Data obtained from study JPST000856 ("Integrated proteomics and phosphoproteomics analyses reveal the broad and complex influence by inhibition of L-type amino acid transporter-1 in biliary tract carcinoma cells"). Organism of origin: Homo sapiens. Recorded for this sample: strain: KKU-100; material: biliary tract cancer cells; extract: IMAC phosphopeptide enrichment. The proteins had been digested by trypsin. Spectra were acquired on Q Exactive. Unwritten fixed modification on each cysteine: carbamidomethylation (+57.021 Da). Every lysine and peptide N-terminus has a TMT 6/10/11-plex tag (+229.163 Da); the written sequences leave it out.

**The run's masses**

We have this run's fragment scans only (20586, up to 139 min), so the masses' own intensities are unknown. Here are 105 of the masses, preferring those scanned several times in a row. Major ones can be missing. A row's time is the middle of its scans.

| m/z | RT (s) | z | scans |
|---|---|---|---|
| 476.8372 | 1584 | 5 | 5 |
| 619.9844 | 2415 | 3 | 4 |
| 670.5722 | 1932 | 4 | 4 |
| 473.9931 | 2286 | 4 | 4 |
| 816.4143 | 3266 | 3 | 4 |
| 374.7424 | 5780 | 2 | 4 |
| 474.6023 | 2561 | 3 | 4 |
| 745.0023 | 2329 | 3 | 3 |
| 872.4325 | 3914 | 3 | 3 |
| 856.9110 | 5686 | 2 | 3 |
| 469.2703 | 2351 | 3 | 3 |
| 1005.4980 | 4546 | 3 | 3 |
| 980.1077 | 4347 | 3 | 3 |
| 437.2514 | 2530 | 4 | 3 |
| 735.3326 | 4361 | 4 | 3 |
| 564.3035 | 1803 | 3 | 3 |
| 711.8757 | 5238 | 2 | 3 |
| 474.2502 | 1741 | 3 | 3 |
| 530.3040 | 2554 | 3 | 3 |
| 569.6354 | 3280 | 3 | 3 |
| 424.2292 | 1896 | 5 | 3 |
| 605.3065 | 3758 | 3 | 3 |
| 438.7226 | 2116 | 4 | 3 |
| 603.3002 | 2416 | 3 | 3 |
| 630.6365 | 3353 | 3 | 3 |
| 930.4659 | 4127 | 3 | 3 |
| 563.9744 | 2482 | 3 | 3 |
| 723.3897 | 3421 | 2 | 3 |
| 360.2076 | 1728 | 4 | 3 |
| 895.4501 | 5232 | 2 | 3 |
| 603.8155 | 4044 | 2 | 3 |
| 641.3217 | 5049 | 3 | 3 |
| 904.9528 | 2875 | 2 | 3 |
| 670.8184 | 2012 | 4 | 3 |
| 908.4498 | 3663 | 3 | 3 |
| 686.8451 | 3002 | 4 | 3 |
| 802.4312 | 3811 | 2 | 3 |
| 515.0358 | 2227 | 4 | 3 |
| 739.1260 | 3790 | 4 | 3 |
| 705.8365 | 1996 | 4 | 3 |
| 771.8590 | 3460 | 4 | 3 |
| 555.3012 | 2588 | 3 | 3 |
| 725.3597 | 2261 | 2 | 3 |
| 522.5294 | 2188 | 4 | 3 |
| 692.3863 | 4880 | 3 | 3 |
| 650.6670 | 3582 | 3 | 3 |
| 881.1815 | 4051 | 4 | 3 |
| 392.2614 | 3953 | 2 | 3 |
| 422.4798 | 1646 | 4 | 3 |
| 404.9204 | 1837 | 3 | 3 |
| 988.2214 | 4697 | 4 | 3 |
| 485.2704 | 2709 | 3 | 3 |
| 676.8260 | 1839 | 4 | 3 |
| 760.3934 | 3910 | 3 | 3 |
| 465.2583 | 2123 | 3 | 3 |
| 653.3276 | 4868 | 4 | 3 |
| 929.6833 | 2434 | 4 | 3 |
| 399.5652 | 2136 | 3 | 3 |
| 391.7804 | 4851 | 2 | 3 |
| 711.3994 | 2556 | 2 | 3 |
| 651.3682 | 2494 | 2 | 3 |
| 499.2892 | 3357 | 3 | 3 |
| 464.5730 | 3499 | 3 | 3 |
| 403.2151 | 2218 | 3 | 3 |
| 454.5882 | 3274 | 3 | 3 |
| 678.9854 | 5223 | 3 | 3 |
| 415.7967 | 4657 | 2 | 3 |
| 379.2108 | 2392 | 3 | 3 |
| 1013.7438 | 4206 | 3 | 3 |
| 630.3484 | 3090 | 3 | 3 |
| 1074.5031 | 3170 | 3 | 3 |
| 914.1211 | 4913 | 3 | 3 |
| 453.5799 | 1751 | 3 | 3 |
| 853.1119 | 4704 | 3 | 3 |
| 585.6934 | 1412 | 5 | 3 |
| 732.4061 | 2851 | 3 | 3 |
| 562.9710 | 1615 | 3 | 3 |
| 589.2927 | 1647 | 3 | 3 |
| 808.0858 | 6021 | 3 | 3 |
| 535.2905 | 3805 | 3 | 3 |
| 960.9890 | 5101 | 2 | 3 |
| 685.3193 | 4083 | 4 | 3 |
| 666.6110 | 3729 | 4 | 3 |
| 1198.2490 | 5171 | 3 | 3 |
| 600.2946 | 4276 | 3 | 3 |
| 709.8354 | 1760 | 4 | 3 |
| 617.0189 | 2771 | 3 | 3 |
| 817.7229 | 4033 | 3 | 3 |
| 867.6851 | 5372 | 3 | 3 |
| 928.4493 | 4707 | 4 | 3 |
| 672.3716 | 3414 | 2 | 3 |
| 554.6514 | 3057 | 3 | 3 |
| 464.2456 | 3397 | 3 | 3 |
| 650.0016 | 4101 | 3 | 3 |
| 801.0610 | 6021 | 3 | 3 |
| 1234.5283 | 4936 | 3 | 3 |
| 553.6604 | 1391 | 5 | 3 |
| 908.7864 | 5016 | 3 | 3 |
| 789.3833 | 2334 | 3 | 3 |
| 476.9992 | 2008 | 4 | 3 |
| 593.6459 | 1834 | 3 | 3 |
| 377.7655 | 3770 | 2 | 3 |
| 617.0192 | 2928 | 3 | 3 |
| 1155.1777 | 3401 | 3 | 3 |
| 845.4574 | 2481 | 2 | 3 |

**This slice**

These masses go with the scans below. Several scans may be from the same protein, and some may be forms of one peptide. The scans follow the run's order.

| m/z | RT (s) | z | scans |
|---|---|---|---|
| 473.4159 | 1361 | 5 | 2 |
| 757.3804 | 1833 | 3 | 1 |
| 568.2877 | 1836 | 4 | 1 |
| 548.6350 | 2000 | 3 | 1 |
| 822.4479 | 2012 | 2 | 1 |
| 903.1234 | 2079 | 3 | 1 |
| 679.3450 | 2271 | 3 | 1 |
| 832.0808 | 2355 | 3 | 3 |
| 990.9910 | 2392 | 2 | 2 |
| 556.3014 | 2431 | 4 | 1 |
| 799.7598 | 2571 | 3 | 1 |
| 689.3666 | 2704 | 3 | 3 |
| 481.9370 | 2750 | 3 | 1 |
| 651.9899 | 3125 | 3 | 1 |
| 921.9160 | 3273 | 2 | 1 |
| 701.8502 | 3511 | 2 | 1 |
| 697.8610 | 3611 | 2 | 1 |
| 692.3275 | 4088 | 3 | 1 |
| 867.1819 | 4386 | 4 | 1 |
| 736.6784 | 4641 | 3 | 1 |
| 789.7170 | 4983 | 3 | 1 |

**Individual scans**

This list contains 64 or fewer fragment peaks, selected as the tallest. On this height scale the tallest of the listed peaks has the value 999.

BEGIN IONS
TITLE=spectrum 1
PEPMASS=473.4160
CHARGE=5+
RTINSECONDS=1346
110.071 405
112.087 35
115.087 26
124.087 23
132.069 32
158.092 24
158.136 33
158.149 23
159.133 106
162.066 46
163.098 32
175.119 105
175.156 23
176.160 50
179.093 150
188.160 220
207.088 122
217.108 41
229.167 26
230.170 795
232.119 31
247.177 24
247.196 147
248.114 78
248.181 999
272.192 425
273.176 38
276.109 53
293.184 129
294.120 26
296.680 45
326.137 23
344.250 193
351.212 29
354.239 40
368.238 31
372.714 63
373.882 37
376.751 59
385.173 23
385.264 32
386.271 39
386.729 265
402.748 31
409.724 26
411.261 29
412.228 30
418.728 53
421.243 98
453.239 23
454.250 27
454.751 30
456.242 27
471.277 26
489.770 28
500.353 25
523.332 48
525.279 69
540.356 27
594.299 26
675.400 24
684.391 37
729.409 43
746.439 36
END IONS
Assignments: nothing assigned
ID: unassigned

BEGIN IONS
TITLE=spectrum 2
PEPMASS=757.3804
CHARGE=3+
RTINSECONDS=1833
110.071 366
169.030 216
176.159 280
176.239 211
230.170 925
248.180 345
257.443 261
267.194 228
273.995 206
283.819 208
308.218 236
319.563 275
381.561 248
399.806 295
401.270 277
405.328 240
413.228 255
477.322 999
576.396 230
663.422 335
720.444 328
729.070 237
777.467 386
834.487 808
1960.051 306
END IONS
Assignments:
y2	477.32
y3	576.40
y4	663.42
y5	720.44
y6	777.47
y7	834.49
b6^2	413.23
Imm-H	110.07
intact tag	230.17
ID: GRASSHS[+79.9663]SQTQGGGSVTK
Probability: 35%
Alternative assignments: GRASSHSS[+79.9663]QTQGGGSVTK, 35%; GRASSHSSQT[+79.9663]QGGGSVTK, 15%; another sequence or form, 15%
From: Prelamin-A/C (LMNA, P02545)

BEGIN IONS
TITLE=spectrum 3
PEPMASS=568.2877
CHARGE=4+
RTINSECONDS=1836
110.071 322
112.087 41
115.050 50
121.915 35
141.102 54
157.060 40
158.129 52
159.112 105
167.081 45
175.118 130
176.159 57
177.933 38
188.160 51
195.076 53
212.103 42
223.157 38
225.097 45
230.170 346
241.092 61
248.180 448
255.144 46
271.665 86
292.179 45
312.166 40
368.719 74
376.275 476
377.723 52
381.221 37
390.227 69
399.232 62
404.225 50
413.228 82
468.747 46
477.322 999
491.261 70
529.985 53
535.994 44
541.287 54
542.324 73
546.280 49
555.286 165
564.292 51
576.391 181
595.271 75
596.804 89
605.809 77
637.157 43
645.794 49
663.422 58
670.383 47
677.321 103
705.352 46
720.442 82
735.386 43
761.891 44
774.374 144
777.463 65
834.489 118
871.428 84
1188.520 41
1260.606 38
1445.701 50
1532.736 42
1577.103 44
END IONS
Assignments:
y1	376.28
y2	477.32
y3	576.39
y4	663.42
y5	720.44
y6	777.46
y7	834.49
b4-H3PO4^2	292.18
b5-H3PO4	670.38
b6-H3PO4^2	404.23
b8-H3PO4^2	491.26
b9-H3PO4^2	555.29
b9-H2O^2	595.27
b10-H3PO4^2	605.81
b10-H2O^2	645.79
internal GG	115.05
internal SH	225.10
Imm-H	110.07
Imm-R-NH3	112.09
intact tag	230.17
ID: GRAS[+79.9663]SHSSQTQGGGSVTK
Probability: 70%
Alternative assignments: GRASS[+79.9663]HSSQTQGGGSVTK, 10%; GRASSHSS[+79.9663]QTQGGGSVTK, 10%; GRASSHS[+79.9663]SQTQGGGSVTK, 10%
From: Prelamin-A/C (LMNA, P02545)

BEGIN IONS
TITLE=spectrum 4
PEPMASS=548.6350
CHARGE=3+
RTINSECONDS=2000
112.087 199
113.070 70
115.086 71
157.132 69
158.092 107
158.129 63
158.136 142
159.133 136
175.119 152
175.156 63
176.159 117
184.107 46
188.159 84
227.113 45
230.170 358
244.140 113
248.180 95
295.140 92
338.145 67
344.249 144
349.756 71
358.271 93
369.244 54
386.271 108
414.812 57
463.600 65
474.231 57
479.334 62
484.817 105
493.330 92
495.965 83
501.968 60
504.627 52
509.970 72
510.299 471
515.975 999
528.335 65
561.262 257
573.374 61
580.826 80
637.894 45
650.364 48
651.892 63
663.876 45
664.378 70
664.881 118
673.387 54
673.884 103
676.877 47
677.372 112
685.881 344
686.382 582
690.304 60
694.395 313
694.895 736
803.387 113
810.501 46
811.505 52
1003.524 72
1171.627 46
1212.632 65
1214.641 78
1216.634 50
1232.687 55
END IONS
Assignments:
y1	175.12
b1	386.27
b4^2	493.33
b7^2	651.89
y1-NH3	158.09
y2-H3PO4	244.14
y4-H3PO4	474.23
y5-H3PO4	561.26
y6-H3PO4	690.30
y7-H3PO4	803.39
y8-H3PO4^2	580.83
b4-NH3^2	484.82
b5-NH3^2	528.34
a1	358.27
parent-H3PO4^3	515.98
Imm-R-NH3	112.09
intact tag	230.17
ID: RKLESTES[+79.9663]R
Probability: 98%
From: Prelamin-A/C (LMNA, P02545)

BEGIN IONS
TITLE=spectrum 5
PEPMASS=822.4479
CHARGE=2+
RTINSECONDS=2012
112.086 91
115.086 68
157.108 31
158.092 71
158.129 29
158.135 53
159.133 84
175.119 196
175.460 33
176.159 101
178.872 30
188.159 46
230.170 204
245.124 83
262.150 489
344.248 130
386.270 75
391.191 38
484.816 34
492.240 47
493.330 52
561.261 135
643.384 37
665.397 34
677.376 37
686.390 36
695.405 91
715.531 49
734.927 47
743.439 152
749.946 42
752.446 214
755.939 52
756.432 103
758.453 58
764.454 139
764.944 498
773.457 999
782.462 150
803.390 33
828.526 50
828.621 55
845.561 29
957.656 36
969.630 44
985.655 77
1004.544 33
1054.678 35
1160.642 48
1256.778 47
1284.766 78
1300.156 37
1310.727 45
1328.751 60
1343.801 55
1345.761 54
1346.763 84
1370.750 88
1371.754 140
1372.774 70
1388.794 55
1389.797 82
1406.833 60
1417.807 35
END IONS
Same neutral mass as scan 4, at another charge and at about the same time. A modification may sit on another residue here, which would move the fragments between the two sites. Shared peaks include that scan's b1, b4^2 and y1.
Assignments:
y1	175.12
y2	262.15
y3	391.19
y4	492.24
b1	386.27
b4	985.66
b4^2	493.33
y1-H2O	157.11
y1-NH3	158.09
y2-NH3	245.12
y5-H3PO4	561.26
y7-H3PO4	803.39
y8-H3PO4	1160.64
b4-NH3^2	484.82
b5-H3PO4	1054.68
b7-H3PO4	1284.77
a2	715.53
a3	828.62
a4	957.66
parent-H3PO4^2	773.46
Imm-R-NH3	112.09
intact tag	230.17
ID: RKLES[+79.9663]TESR
Probability: 98%
From: Prelamin-A/C (LMNA, P02545)

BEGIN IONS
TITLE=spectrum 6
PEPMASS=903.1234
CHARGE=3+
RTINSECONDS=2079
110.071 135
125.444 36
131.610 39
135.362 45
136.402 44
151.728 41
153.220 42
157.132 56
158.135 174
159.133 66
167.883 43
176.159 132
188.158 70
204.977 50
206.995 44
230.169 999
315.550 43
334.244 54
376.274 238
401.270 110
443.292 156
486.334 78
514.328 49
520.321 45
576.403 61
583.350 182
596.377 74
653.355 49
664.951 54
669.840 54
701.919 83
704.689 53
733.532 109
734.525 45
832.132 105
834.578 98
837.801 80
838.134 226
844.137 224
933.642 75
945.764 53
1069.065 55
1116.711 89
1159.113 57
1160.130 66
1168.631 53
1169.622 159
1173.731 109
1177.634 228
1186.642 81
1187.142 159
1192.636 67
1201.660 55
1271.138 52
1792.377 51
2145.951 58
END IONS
Assignments:
y1	376.27
y2	733.53
y3	834.58
y4	933.64
b2	443.29
b3	514.33
y7-H3PO4	1116.71
y8-H3PO4	1173.73
y10-H3PO4^2	701.92
b4-H3PO4	583.35
b11-H3PO4^2	669.84
a3	486.33
Imm-H	110.07
intact tag	230.17
ID: GRAS[+79.9663]SHSSQTQGGGS[+79.9663]VTKK
Probability: 45%
Alternative assignments: GRASSHS[+79.9663]SQTQGGGS[+79.9663]VTKK, 20%; GRASS[+79.9663]HSSQTQGGGS[+79.9663]VTKK, 15%; GRASSHSS[+79.9663]QTQGGGS[+79.9663]VTKK, 15%
From: Prelamin-A/C (LMNA, P02545)

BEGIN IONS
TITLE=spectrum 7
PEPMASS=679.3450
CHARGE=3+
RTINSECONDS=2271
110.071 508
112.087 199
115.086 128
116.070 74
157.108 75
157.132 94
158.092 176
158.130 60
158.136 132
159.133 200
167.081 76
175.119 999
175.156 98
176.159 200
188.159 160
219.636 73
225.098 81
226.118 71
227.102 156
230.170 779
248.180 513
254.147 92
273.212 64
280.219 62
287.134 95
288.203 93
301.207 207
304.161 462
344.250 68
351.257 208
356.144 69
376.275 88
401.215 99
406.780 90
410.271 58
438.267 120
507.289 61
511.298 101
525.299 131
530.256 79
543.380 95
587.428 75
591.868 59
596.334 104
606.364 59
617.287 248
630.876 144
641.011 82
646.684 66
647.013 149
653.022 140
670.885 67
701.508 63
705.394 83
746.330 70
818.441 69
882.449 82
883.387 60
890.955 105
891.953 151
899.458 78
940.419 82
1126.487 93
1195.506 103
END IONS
Assignments:
y1	175.12
y2	304.16
y4	530.26
y5	617.29
y6	746.33
y7	883.39
y9	1126.49
b1	587.43
y1-H2O	157.11
y1-NH3	158.09
y2-NH3	287.13
y10-H3PO4	1195.51
b3-H3PO4^2	406.78
parent-H3PO4^3	646.68
internal PEE	356.14
Imm-H	110.07
Imm-R-NH3	112.09
intact tag	230.17
parent-H3PO4^3 13C	647.01
ID: KRS[+79.9663]WGHESPEER
Probability: 99%
From: G patch domain-containing protein 8 (GPATCH8, Q9UKJ3)

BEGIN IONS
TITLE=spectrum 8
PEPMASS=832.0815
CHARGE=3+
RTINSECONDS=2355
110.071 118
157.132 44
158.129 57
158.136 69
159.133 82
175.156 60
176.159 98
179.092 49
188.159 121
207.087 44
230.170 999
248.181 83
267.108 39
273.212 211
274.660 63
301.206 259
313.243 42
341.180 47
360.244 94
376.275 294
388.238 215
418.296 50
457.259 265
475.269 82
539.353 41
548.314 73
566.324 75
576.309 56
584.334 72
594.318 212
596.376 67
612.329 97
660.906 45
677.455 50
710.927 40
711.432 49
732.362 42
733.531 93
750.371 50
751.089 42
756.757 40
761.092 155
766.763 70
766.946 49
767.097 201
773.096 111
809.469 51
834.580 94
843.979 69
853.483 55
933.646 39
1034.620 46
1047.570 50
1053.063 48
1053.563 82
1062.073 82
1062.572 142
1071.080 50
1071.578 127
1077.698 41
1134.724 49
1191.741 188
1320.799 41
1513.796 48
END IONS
Assignments:
y1	376.28
y2	733.53
y3	834.58
y4	933.65
y6	1077.70
y6^2	539.35
y7	1134.72
y8	1191.74
y8^2	596.38
y10^2	710.93
b1	301.21
b2	388.24
b3	475.27
b4	612.33
y12-H3PO4^2	809.47
b3-H2O	457.26
b4-H2O	594.32
b5-H3PO4^2	341.18
a1	273.21
a2	360.24
a4	584.33
Imm-H	110.07
intact tag	230.17
y10^2 13C	711.43
ID: ASSHS[+79.9663]S[+79.9663]QTQGGGSVTKK
Probability: 90%
Alternative assignments: ASSHS[+79.9663]SQT[+79.9663]QGGGSVTKK, 5%
From: Prelamin-A/C (LMNA, P02545)

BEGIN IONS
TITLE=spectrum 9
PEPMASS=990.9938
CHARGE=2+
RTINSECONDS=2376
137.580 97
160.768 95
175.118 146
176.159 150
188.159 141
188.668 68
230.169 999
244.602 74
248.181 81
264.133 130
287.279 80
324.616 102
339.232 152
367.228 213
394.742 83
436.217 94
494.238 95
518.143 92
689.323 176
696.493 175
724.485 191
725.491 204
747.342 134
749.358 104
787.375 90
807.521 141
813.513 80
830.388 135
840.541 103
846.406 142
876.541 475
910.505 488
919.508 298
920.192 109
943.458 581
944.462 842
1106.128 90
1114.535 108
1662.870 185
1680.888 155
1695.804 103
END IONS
Assignments:
y1	175.12
y7	749.36
y8	846.41
y9	943.46
b1	367.23
b2	724.49
b3-CH4SO	807.52
a1	339.23
a2	696.49
internal PPPSG	436.22
intact tag	230.17
ID: HKM[+15.9949]S[+79.9663]PPPSGFGER
Probability: 99%
From: Isoform 2 of Ribonucleoprotein PTB-binding 1 (RAVER1, Q8IY67-2)

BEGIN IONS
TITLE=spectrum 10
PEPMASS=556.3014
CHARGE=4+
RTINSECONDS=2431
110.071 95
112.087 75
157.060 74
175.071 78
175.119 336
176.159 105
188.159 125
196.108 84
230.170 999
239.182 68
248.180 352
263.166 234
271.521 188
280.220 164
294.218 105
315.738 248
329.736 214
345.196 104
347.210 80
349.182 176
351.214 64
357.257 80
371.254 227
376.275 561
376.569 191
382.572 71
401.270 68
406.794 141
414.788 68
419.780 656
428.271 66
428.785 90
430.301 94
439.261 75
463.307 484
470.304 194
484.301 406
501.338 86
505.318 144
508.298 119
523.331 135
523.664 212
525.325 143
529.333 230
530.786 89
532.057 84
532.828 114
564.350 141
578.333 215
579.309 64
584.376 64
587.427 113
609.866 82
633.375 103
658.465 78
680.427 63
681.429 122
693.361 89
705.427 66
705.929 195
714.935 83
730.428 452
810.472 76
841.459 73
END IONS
Assignments:
y1	175.12
y3	428.27
y4	525.33
y4^2	263.17
y6^2	347.21
b3^2	371.25
b4^2	419.78
b5^2	484.30
b6^2	532.83
b8^2	609.87
y4-NH3	508.30
y11-H3PO4^2	530.79
y12-H3PO4^2	579.31
internal PPR	351.21
Imm-R-NH3	112.09
intact tag	230.17
ID: GPKPEPPGSGS[+79.9663]PAPPRR
Probability: 60%
Alternative assignments: GPKPEPPGS[+79.9663]GSPAPPRR, 40%
From: G patch domain-containing protein 8 (GPATCH8, Q9UKJ3)

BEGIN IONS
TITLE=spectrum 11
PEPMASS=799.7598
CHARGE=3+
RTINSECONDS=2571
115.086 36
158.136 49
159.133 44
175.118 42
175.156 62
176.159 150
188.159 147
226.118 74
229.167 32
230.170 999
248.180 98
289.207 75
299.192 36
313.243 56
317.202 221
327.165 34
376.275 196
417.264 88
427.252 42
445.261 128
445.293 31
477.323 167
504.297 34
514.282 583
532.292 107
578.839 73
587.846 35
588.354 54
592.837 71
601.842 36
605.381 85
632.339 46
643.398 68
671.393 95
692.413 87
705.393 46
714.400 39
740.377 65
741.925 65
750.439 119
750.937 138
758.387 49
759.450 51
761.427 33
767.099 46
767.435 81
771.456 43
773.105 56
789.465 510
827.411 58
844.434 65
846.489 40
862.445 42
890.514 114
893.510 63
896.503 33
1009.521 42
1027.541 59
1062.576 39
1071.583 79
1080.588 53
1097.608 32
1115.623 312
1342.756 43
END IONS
Assignments:
y1	376.28
y2	477.32
y3	605.38
y4	692.41
y5	789.47
y6	890.51
y8	1115.62
y12^2	893.51
b1	317.20
b2	445.26
y3-NH3	588.35
y5-H2O	771.46
y8-H2O	1097.61
b2-H2O	427.25
b3-H3PO4	514.28
b5-H3PO4	740.38
b6-H3PO4	827.41
b7-H3PO4^2	592.84
b9-H3PO4^2	705.39
a1	289.21
a2	417.26
parent-H3PO4^3	767.10
internal PQ	226.12
internal PQT	327.17
internal PESK	671.39
internal PESKPQ	896.50
intact tag	230.17
parent-H3PO4^3 13C	767.44
ID: SQS[+79.9663]PESKPQTPSQTK
Probability: 75%
Alternative assignments: SQSPES[+79.9663]KPQTPSQTK, 20%
From: Zinc finger MYM-type protein 3 (ZMYM3, Q14202)

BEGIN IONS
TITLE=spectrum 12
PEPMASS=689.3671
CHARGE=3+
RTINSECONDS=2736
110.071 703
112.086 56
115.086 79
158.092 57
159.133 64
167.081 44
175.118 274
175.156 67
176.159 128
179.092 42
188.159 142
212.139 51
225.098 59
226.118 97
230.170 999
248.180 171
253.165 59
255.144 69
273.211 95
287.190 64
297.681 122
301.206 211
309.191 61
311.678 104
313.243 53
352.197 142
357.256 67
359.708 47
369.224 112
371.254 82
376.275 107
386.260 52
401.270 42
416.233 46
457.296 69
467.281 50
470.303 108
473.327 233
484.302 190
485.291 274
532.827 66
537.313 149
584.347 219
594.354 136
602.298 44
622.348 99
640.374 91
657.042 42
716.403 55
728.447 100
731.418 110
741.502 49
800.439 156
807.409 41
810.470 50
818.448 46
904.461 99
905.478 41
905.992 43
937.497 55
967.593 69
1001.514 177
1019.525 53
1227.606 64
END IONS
Assignments:
y1	175.12
y3	369.22
y5	537.31
b1	287.19
b3	741.50
b3^2	371.25
b5	967.59
b5^2	484.30
b6^2	532.83
y1-NH3	158.09
y2-NH3	255.14
y3-NH3	352.20
y9-H3PO4	807.41
y10-H3PO4	904.46
y11-H3PO4	1001.51
y13-H3PO4	1227.61
b11-H3PO4^2	716.40
b13-H3PO4^2	800.44
Imm-R-NH3	112.09
intact tag	230.17
ID: GPKPEPPGSGS[+79.9663]PAPPR
Probability: 85%
Alternative assignments: GPKPEPPGS[+79.9663]GSPAPPR, 15%
From: G patch domain-containing protein 8 (GPATCH8, Q9UKJ3)

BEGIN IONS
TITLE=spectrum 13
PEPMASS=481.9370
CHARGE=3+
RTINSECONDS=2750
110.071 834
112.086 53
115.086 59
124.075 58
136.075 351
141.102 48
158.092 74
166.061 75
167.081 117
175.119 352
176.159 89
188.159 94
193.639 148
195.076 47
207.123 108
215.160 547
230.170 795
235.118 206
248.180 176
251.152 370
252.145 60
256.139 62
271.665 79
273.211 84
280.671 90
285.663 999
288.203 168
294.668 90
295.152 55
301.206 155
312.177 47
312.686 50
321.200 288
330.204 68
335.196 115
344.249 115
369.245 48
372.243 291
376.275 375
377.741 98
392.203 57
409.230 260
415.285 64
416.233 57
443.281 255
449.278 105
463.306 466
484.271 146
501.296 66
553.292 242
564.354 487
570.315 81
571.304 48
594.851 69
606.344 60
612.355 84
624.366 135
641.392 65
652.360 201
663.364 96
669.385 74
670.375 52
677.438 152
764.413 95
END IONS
Assignments:
y1	376.28
y2	463.31
y3	564.35
y4	677.44
b1^2	193.64
b2	501.30
b2^2	251.15
b2-NH3	484.27
b3-H3PO4	570.32
b3-H3PO4^2	285.66
b4-H3PO4	669.39
b4-H3PO4^2	335.20
parent-H3PO4^3	449.28
Imm-R-NH3	112.09
intact tag	230.17
ID: RDS[+79.9663]VLTSK
Probability: 99%
From: DnaJ homolog subfamily C member 8 (DNAJC8, O75937)

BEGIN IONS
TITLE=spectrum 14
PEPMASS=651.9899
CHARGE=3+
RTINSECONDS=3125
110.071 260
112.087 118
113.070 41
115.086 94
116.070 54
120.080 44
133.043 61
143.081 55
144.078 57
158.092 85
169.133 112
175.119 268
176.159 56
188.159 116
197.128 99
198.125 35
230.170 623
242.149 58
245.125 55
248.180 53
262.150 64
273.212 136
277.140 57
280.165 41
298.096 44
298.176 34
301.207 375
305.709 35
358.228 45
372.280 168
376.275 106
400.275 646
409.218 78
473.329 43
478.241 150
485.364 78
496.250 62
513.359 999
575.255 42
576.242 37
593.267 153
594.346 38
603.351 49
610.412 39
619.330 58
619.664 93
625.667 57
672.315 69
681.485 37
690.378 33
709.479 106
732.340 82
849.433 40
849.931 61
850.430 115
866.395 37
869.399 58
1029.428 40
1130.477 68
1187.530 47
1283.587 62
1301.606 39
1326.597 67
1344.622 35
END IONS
Assignments:
y1	175.12
y2	262.15
y3	409.22
b1	301.21
b2	400.28
b3	513.36
b4	610.41
b5	709.48
y1-NH3	158.09
y2-NH3	245.13
y4-H3PO4	478.24
y5-H3PO4	593.27
y11-H3PO4^2	672.32
a1	273.21
a2	372.28
a3	485.36
a5	681.49
parent-H3PO4^3	619.33
internal PV-CO	169.13
internal PV	197.13
internal PVT-H2O	280.17
internal CH	298.10
internal PVT	298.18
Imm-H	110.07
Imm-R-NH3	112.09
Imm-F	120.08
Imm-C(cam)	133.04
intact tag	230.17
parent-H3PO4^3 13C	619.66
ID: AVLPVTCHRDS[+79.9663]FSR
Probability: 90%
Alternative assignments: AVLPVT[+79.9663]CHRDSFSR, 5%
From: Dedicator of cytokinesis protein 7 (DOCK7, Q96N67)

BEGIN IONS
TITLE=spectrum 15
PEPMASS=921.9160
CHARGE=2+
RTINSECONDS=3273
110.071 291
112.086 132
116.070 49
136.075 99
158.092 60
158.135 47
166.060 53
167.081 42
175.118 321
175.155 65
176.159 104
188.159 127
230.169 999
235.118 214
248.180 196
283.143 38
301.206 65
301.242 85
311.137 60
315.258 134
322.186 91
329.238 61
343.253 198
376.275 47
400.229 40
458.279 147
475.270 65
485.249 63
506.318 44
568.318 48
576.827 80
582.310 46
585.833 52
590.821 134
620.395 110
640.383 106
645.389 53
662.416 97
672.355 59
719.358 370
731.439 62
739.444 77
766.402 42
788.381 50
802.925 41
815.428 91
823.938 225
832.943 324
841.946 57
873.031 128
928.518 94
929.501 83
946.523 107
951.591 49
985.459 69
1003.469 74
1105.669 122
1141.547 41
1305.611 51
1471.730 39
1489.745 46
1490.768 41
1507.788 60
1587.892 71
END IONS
Assignments:
y1	175.12
y2	322.19
y3	485.25
y5	719.36
b1	343.25
b2	506.32
b3	662.42
y1-NH3	158.09
y6-H3PO4	788.38
b3-NH3	645.39
b4-H3PO4	731.44
a1	315.26
Imm-H	110.07
Imm-R-NH3	112.09
Imm-Y	136.08
intact tag	230.17
ID: IYRS[+79.9663]QS[+79.9663]PHYFR
Probability: 99%
From: G patch domain-containing protein 8 (GPATCH8, Q9UKJ3)

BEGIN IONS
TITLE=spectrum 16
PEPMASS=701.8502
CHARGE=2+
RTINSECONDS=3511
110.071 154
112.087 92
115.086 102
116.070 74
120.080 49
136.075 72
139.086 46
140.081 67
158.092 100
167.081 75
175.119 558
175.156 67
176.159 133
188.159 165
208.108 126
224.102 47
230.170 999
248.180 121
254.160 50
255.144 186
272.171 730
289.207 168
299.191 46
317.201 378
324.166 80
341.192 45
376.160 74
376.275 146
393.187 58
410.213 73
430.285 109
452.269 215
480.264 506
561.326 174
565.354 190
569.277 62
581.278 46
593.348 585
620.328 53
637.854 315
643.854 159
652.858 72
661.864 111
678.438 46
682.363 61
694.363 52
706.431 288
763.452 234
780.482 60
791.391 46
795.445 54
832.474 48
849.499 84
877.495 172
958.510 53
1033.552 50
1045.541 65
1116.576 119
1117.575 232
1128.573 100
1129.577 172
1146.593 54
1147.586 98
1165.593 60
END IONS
Assignments:
y1	175.12
y2	272.17
b1	317.20
b2	480.26
b3	593.35
b4	706.43
b5	763.45
b6	877.50
y1-NH3	158.09
y2-H2O	254.16
y2-NH3	255.14
y3-H3PO4	341.19
b8-H3PO4	1033.55
a1	289.21
a2	452.27
a3	565.35
a4	678.44
a6	849.50
parent-H3PO4^2	652.86
Imm-R-NH3	112.09
Imm-Y	136.08
intact tag	230.17
ID: SYLLGNSS[+79.9663]PR
Probability: 98%
From: Prelamin-A/C (LMNA, P02545)

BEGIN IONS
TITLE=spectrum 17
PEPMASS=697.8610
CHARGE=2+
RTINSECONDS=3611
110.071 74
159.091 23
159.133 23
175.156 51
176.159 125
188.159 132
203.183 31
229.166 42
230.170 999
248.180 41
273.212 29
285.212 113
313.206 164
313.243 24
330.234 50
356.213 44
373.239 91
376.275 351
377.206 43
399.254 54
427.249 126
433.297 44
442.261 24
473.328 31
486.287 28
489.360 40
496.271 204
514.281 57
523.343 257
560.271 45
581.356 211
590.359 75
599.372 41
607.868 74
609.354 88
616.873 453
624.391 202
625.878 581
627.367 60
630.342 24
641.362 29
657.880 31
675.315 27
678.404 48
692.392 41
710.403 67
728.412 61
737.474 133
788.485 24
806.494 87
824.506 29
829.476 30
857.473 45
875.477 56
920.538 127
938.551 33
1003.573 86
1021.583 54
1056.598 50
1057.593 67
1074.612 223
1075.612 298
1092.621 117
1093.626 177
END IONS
Assignments:
y1	376.28
y2	523.34
y3	624.39
y4	737.47
b1	377.21
y5-H3PO4	806.49
y6-H3PO4	920.54
b2-CH4SO	427.25
b3-H3PO4	560.27
intact tag	230.17
ID: M[+15.9949]NS[+79.9663]LTFK
Probability: 99%
From: Dedicator of cytokinesis protein 7 (DOCK7, Q96N67)

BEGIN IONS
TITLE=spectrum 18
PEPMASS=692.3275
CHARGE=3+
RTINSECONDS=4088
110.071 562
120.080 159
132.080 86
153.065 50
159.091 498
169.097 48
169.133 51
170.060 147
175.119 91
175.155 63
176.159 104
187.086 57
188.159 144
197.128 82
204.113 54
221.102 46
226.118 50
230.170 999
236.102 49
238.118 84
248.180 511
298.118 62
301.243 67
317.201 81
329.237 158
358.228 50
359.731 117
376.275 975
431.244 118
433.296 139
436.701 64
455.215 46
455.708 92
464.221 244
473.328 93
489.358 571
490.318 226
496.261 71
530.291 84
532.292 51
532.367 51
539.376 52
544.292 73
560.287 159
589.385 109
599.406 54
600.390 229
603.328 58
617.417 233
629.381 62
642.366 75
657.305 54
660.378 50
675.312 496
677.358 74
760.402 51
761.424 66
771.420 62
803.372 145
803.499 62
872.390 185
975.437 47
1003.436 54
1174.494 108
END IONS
Assignments:
y1	376.28
y2	489.36
y3	617.42
y4	803.50
b1	317.20
b2	431.24
b3	560.29
b4	675.31
b5	803.37
y3-H2O	599.41
y3-NH3	600.39
b4-H2O	657.31
b6-H3PO4	872.39
b7-H3PO4	1003.44
b9-H3PO4	1174.49
a3	532.29
Imm-W	159.09
intact tag	230.17
ID: SNEDQS[+79.9663]MGNWQIK
Probability: 99%
From: Prelamin-A/C (LMNA, P02545)

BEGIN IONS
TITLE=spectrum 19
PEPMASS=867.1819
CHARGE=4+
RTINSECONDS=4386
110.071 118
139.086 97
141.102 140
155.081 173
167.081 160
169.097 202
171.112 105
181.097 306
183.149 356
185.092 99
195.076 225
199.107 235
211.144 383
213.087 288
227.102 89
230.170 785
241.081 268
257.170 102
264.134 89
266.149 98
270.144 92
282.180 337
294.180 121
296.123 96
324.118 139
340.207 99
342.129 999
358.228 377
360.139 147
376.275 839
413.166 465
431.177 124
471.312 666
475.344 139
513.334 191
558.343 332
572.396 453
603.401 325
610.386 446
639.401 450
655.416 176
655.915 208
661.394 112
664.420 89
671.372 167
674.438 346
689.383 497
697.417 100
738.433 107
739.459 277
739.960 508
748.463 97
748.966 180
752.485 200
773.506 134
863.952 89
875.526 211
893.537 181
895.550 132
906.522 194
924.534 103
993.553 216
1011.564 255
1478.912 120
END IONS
Assignments:
y1	376.28
y2	513.33
y2^2	257.17
y3	610.39
y4	697.42
y6	893.54
b1	358.23
b2	471.31
b4	639.40
b5	752.49
b7	924.53
b8	1011.56
y4-H2O^2	340.21
y6-H2O	875.53
y14-H2O^2	863.95
b7-H2O	906.52
b8-H2O	993.55
internal PPA	266.15
internal LPA	282.18
Imm-H	110.07
intact tag	230.17
ID: QLPALDGSLM[+15.9949]GPES[+79.9663]PPAQEEEAPVSPHK
Probability: 50%
Alternative assignments: QLPALDGSLM[+15.9949]GPESPPAQEEEAPVS[+79.9663]PHK, 40%
From: Protein KRI1 homolog (KRI1, Q8N9T8)

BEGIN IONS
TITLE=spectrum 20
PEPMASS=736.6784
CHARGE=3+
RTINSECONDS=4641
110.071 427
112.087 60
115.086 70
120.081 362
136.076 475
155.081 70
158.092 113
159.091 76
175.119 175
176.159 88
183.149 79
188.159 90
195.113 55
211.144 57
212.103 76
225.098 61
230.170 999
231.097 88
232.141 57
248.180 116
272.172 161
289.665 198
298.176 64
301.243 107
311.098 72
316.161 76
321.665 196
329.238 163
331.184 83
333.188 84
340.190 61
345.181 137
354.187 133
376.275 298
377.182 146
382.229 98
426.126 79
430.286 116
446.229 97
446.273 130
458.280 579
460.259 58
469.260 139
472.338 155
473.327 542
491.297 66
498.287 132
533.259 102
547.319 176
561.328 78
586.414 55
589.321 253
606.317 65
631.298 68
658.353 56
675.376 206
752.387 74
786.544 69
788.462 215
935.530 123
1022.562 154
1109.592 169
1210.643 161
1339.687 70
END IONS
Assignments:
y1	175.12
y2	232.14
y3	333.19
y4	446.27
y5	547.32
y6	675.38
y7	788.46
y8	935.53
y9	1022.56
y10	1109.59
y11	1210.64
y12	1339.69
y1-NH3	158.09
y3-NH3	316.16
y6-NH3	658.35
b2-H3PO4	446.23
b3-H3PO4	533.26
Imm-H	110.07
Imm-R-NH3	112.09
Imm-F	120.08
intact tag	230.17
ID: M[+15.9949]S[+79.9663]SHTETSSFLQTLTGR
Probability: 50%
Alternative assignments: M[+15.9949]SS[+79.9663]HTETSSFLQTLTGR, 35%; M[+15.9949]SSHT[+79.9663]ETSSFLQTLTGR, 15%
From: Dedicator of cytokinesis protein 7 (DOCK7, Q96N67)

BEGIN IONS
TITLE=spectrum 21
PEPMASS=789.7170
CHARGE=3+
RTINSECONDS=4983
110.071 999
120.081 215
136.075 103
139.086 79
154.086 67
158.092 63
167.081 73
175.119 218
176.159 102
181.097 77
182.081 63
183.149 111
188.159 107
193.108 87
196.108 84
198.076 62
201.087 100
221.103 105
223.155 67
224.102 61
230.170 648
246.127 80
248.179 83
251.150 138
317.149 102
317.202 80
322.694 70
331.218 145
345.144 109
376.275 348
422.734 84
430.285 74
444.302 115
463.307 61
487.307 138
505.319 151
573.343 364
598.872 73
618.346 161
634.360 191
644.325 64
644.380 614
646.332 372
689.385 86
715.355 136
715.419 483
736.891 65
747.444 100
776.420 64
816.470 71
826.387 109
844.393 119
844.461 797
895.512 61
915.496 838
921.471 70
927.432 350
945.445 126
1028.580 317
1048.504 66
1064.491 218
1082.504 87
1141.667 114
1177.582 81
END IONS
Assignments:
y1	175.12
y5	646.33
b1	331.22
b2	444.30
b3	573.34
b4	644.38
b5	715.42
b6	844.46
b7	915.50
b8	1028.58
b9	1141.67
y1-NH3	158.09
y6-H3PO4	715.36
y7-H3PO4	844.39
a6	816.47
internal EA	201.09
internal LH-CO	223.16
internal LH	251.15
Imm-H	110.07
intact tag	230.17
ID: TIEAAEALLHM[+15.9949]ES[+79.9663]PTCLR
Probability: 99%
From: ETS-related transcription factor Elf-2 (ELF2, Q15723)

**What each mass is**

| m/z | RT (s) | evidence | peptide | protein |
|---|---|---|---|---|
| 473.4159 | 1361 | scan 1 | unassigned | - |
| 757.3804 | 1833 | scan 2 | GRASSHS[+79.9663]SQTQGGGSVTK (site uncertain) | LMNA |
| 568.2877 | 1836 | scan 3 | GRAS[+79.9663]SHSSQTQGGGSVTK (site uncertain) | LMNA |
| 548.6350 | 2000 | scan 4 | RKLESTES[+79.9663]R | LMNA |
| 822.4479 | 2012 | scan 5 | RKLES[+79.9663]TESR | LMNA |
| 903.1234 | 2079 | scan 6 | GRAS[+79.9663]SHSSQTQGGGS[+79.9663]VTKK (site uncertain) | LMNA |
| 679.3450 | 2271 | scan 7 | KRS[+79.9663]WGHESPEER | GPATCH8 |
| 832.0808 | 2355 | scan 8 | ASSHS[+79.9663]S[+79.9663]QTQGGGSVTKK (site uncertain) | LMNA |
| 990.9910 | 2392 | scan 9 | HKM[+15.9949]S[+79.9663]PPPSGFGER | RAVER1 |
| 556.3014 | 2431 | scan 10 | GPKPEPPGSGS[+79.9663]PAPPRR (site uncertain) | GPATCH8 |
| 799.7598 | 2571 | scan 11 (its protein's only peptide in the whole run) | SQS[+79.9663]PESKPQTPSQTK (site uncertain) | ZMYM3 (rests on one peptide) |
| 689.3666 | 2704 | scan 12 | GPKPEPPGSGS[+79.9663]PAPPR (site uncertain) | GPATCH8 |
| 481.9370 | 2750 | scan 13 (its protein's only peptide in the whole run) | RDS[+79.9663]VLTSK | DNAJC8 (rests on one peptide) |
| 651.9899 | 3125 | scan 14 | AVLPVTCHRDS[+79.9663]FSR (site uncertain) | DOCK7 |
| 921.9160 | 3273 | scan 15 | IYRS[+79.9663]QS[+79.9663]PHYFR | GPATCH8 |
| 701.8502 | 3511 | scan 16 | SYLLGNSS[+79.9663]PR | LMNA |
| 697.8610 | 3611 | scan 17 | M[+15.9949]NS[+79.9663]LTFK | DOCK7 |
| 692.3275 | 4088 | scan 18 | SNEDQS[+79.9663]MGNWQIK | LMNA |
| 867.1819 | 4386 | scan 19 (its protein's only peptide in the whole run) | QLPALDGSLM[+15.9949]GPES[+79.9663]PPAQEEEAPVSPHK (site uncertain) | KRI1 (rests on one peptide) |
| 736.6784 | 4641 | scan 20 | M[+15.9949]S[+79.9663]SHTETSSFLQTLTGR (site uncertain) | DOCK7 |
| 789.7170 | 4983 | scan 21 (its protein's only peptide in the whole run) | TIEAAEALLHM[+15.9949]ES[+79.9663]PTCLR | ELF2 (rests on one peptide) |

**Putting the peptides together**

- Scans 2, 3, 4, 5, 6, 8, 16 and 18: 6 peptides of Prelamin-A/C (LMNA, P02545). These scans cover residues 400-427, 458-470 and 645-654 of its 664 residues.
- Scans 7, 10, 12 and 15: 4 peptides of G patch domain-containing protein 8 (GPATCH8, Q9UKJ3). These scans cover residues 730-746, 1007-1018 and 1030-1040 of its 1502 residues.
- Scans 14, 17 and 20: 3 peptides of Dedicator of cytokinesis protein 7 (DOCK7, Q96N67). These scans cover residues 962-978, 1381-1387 and 2119-2132 of its 2140 residues.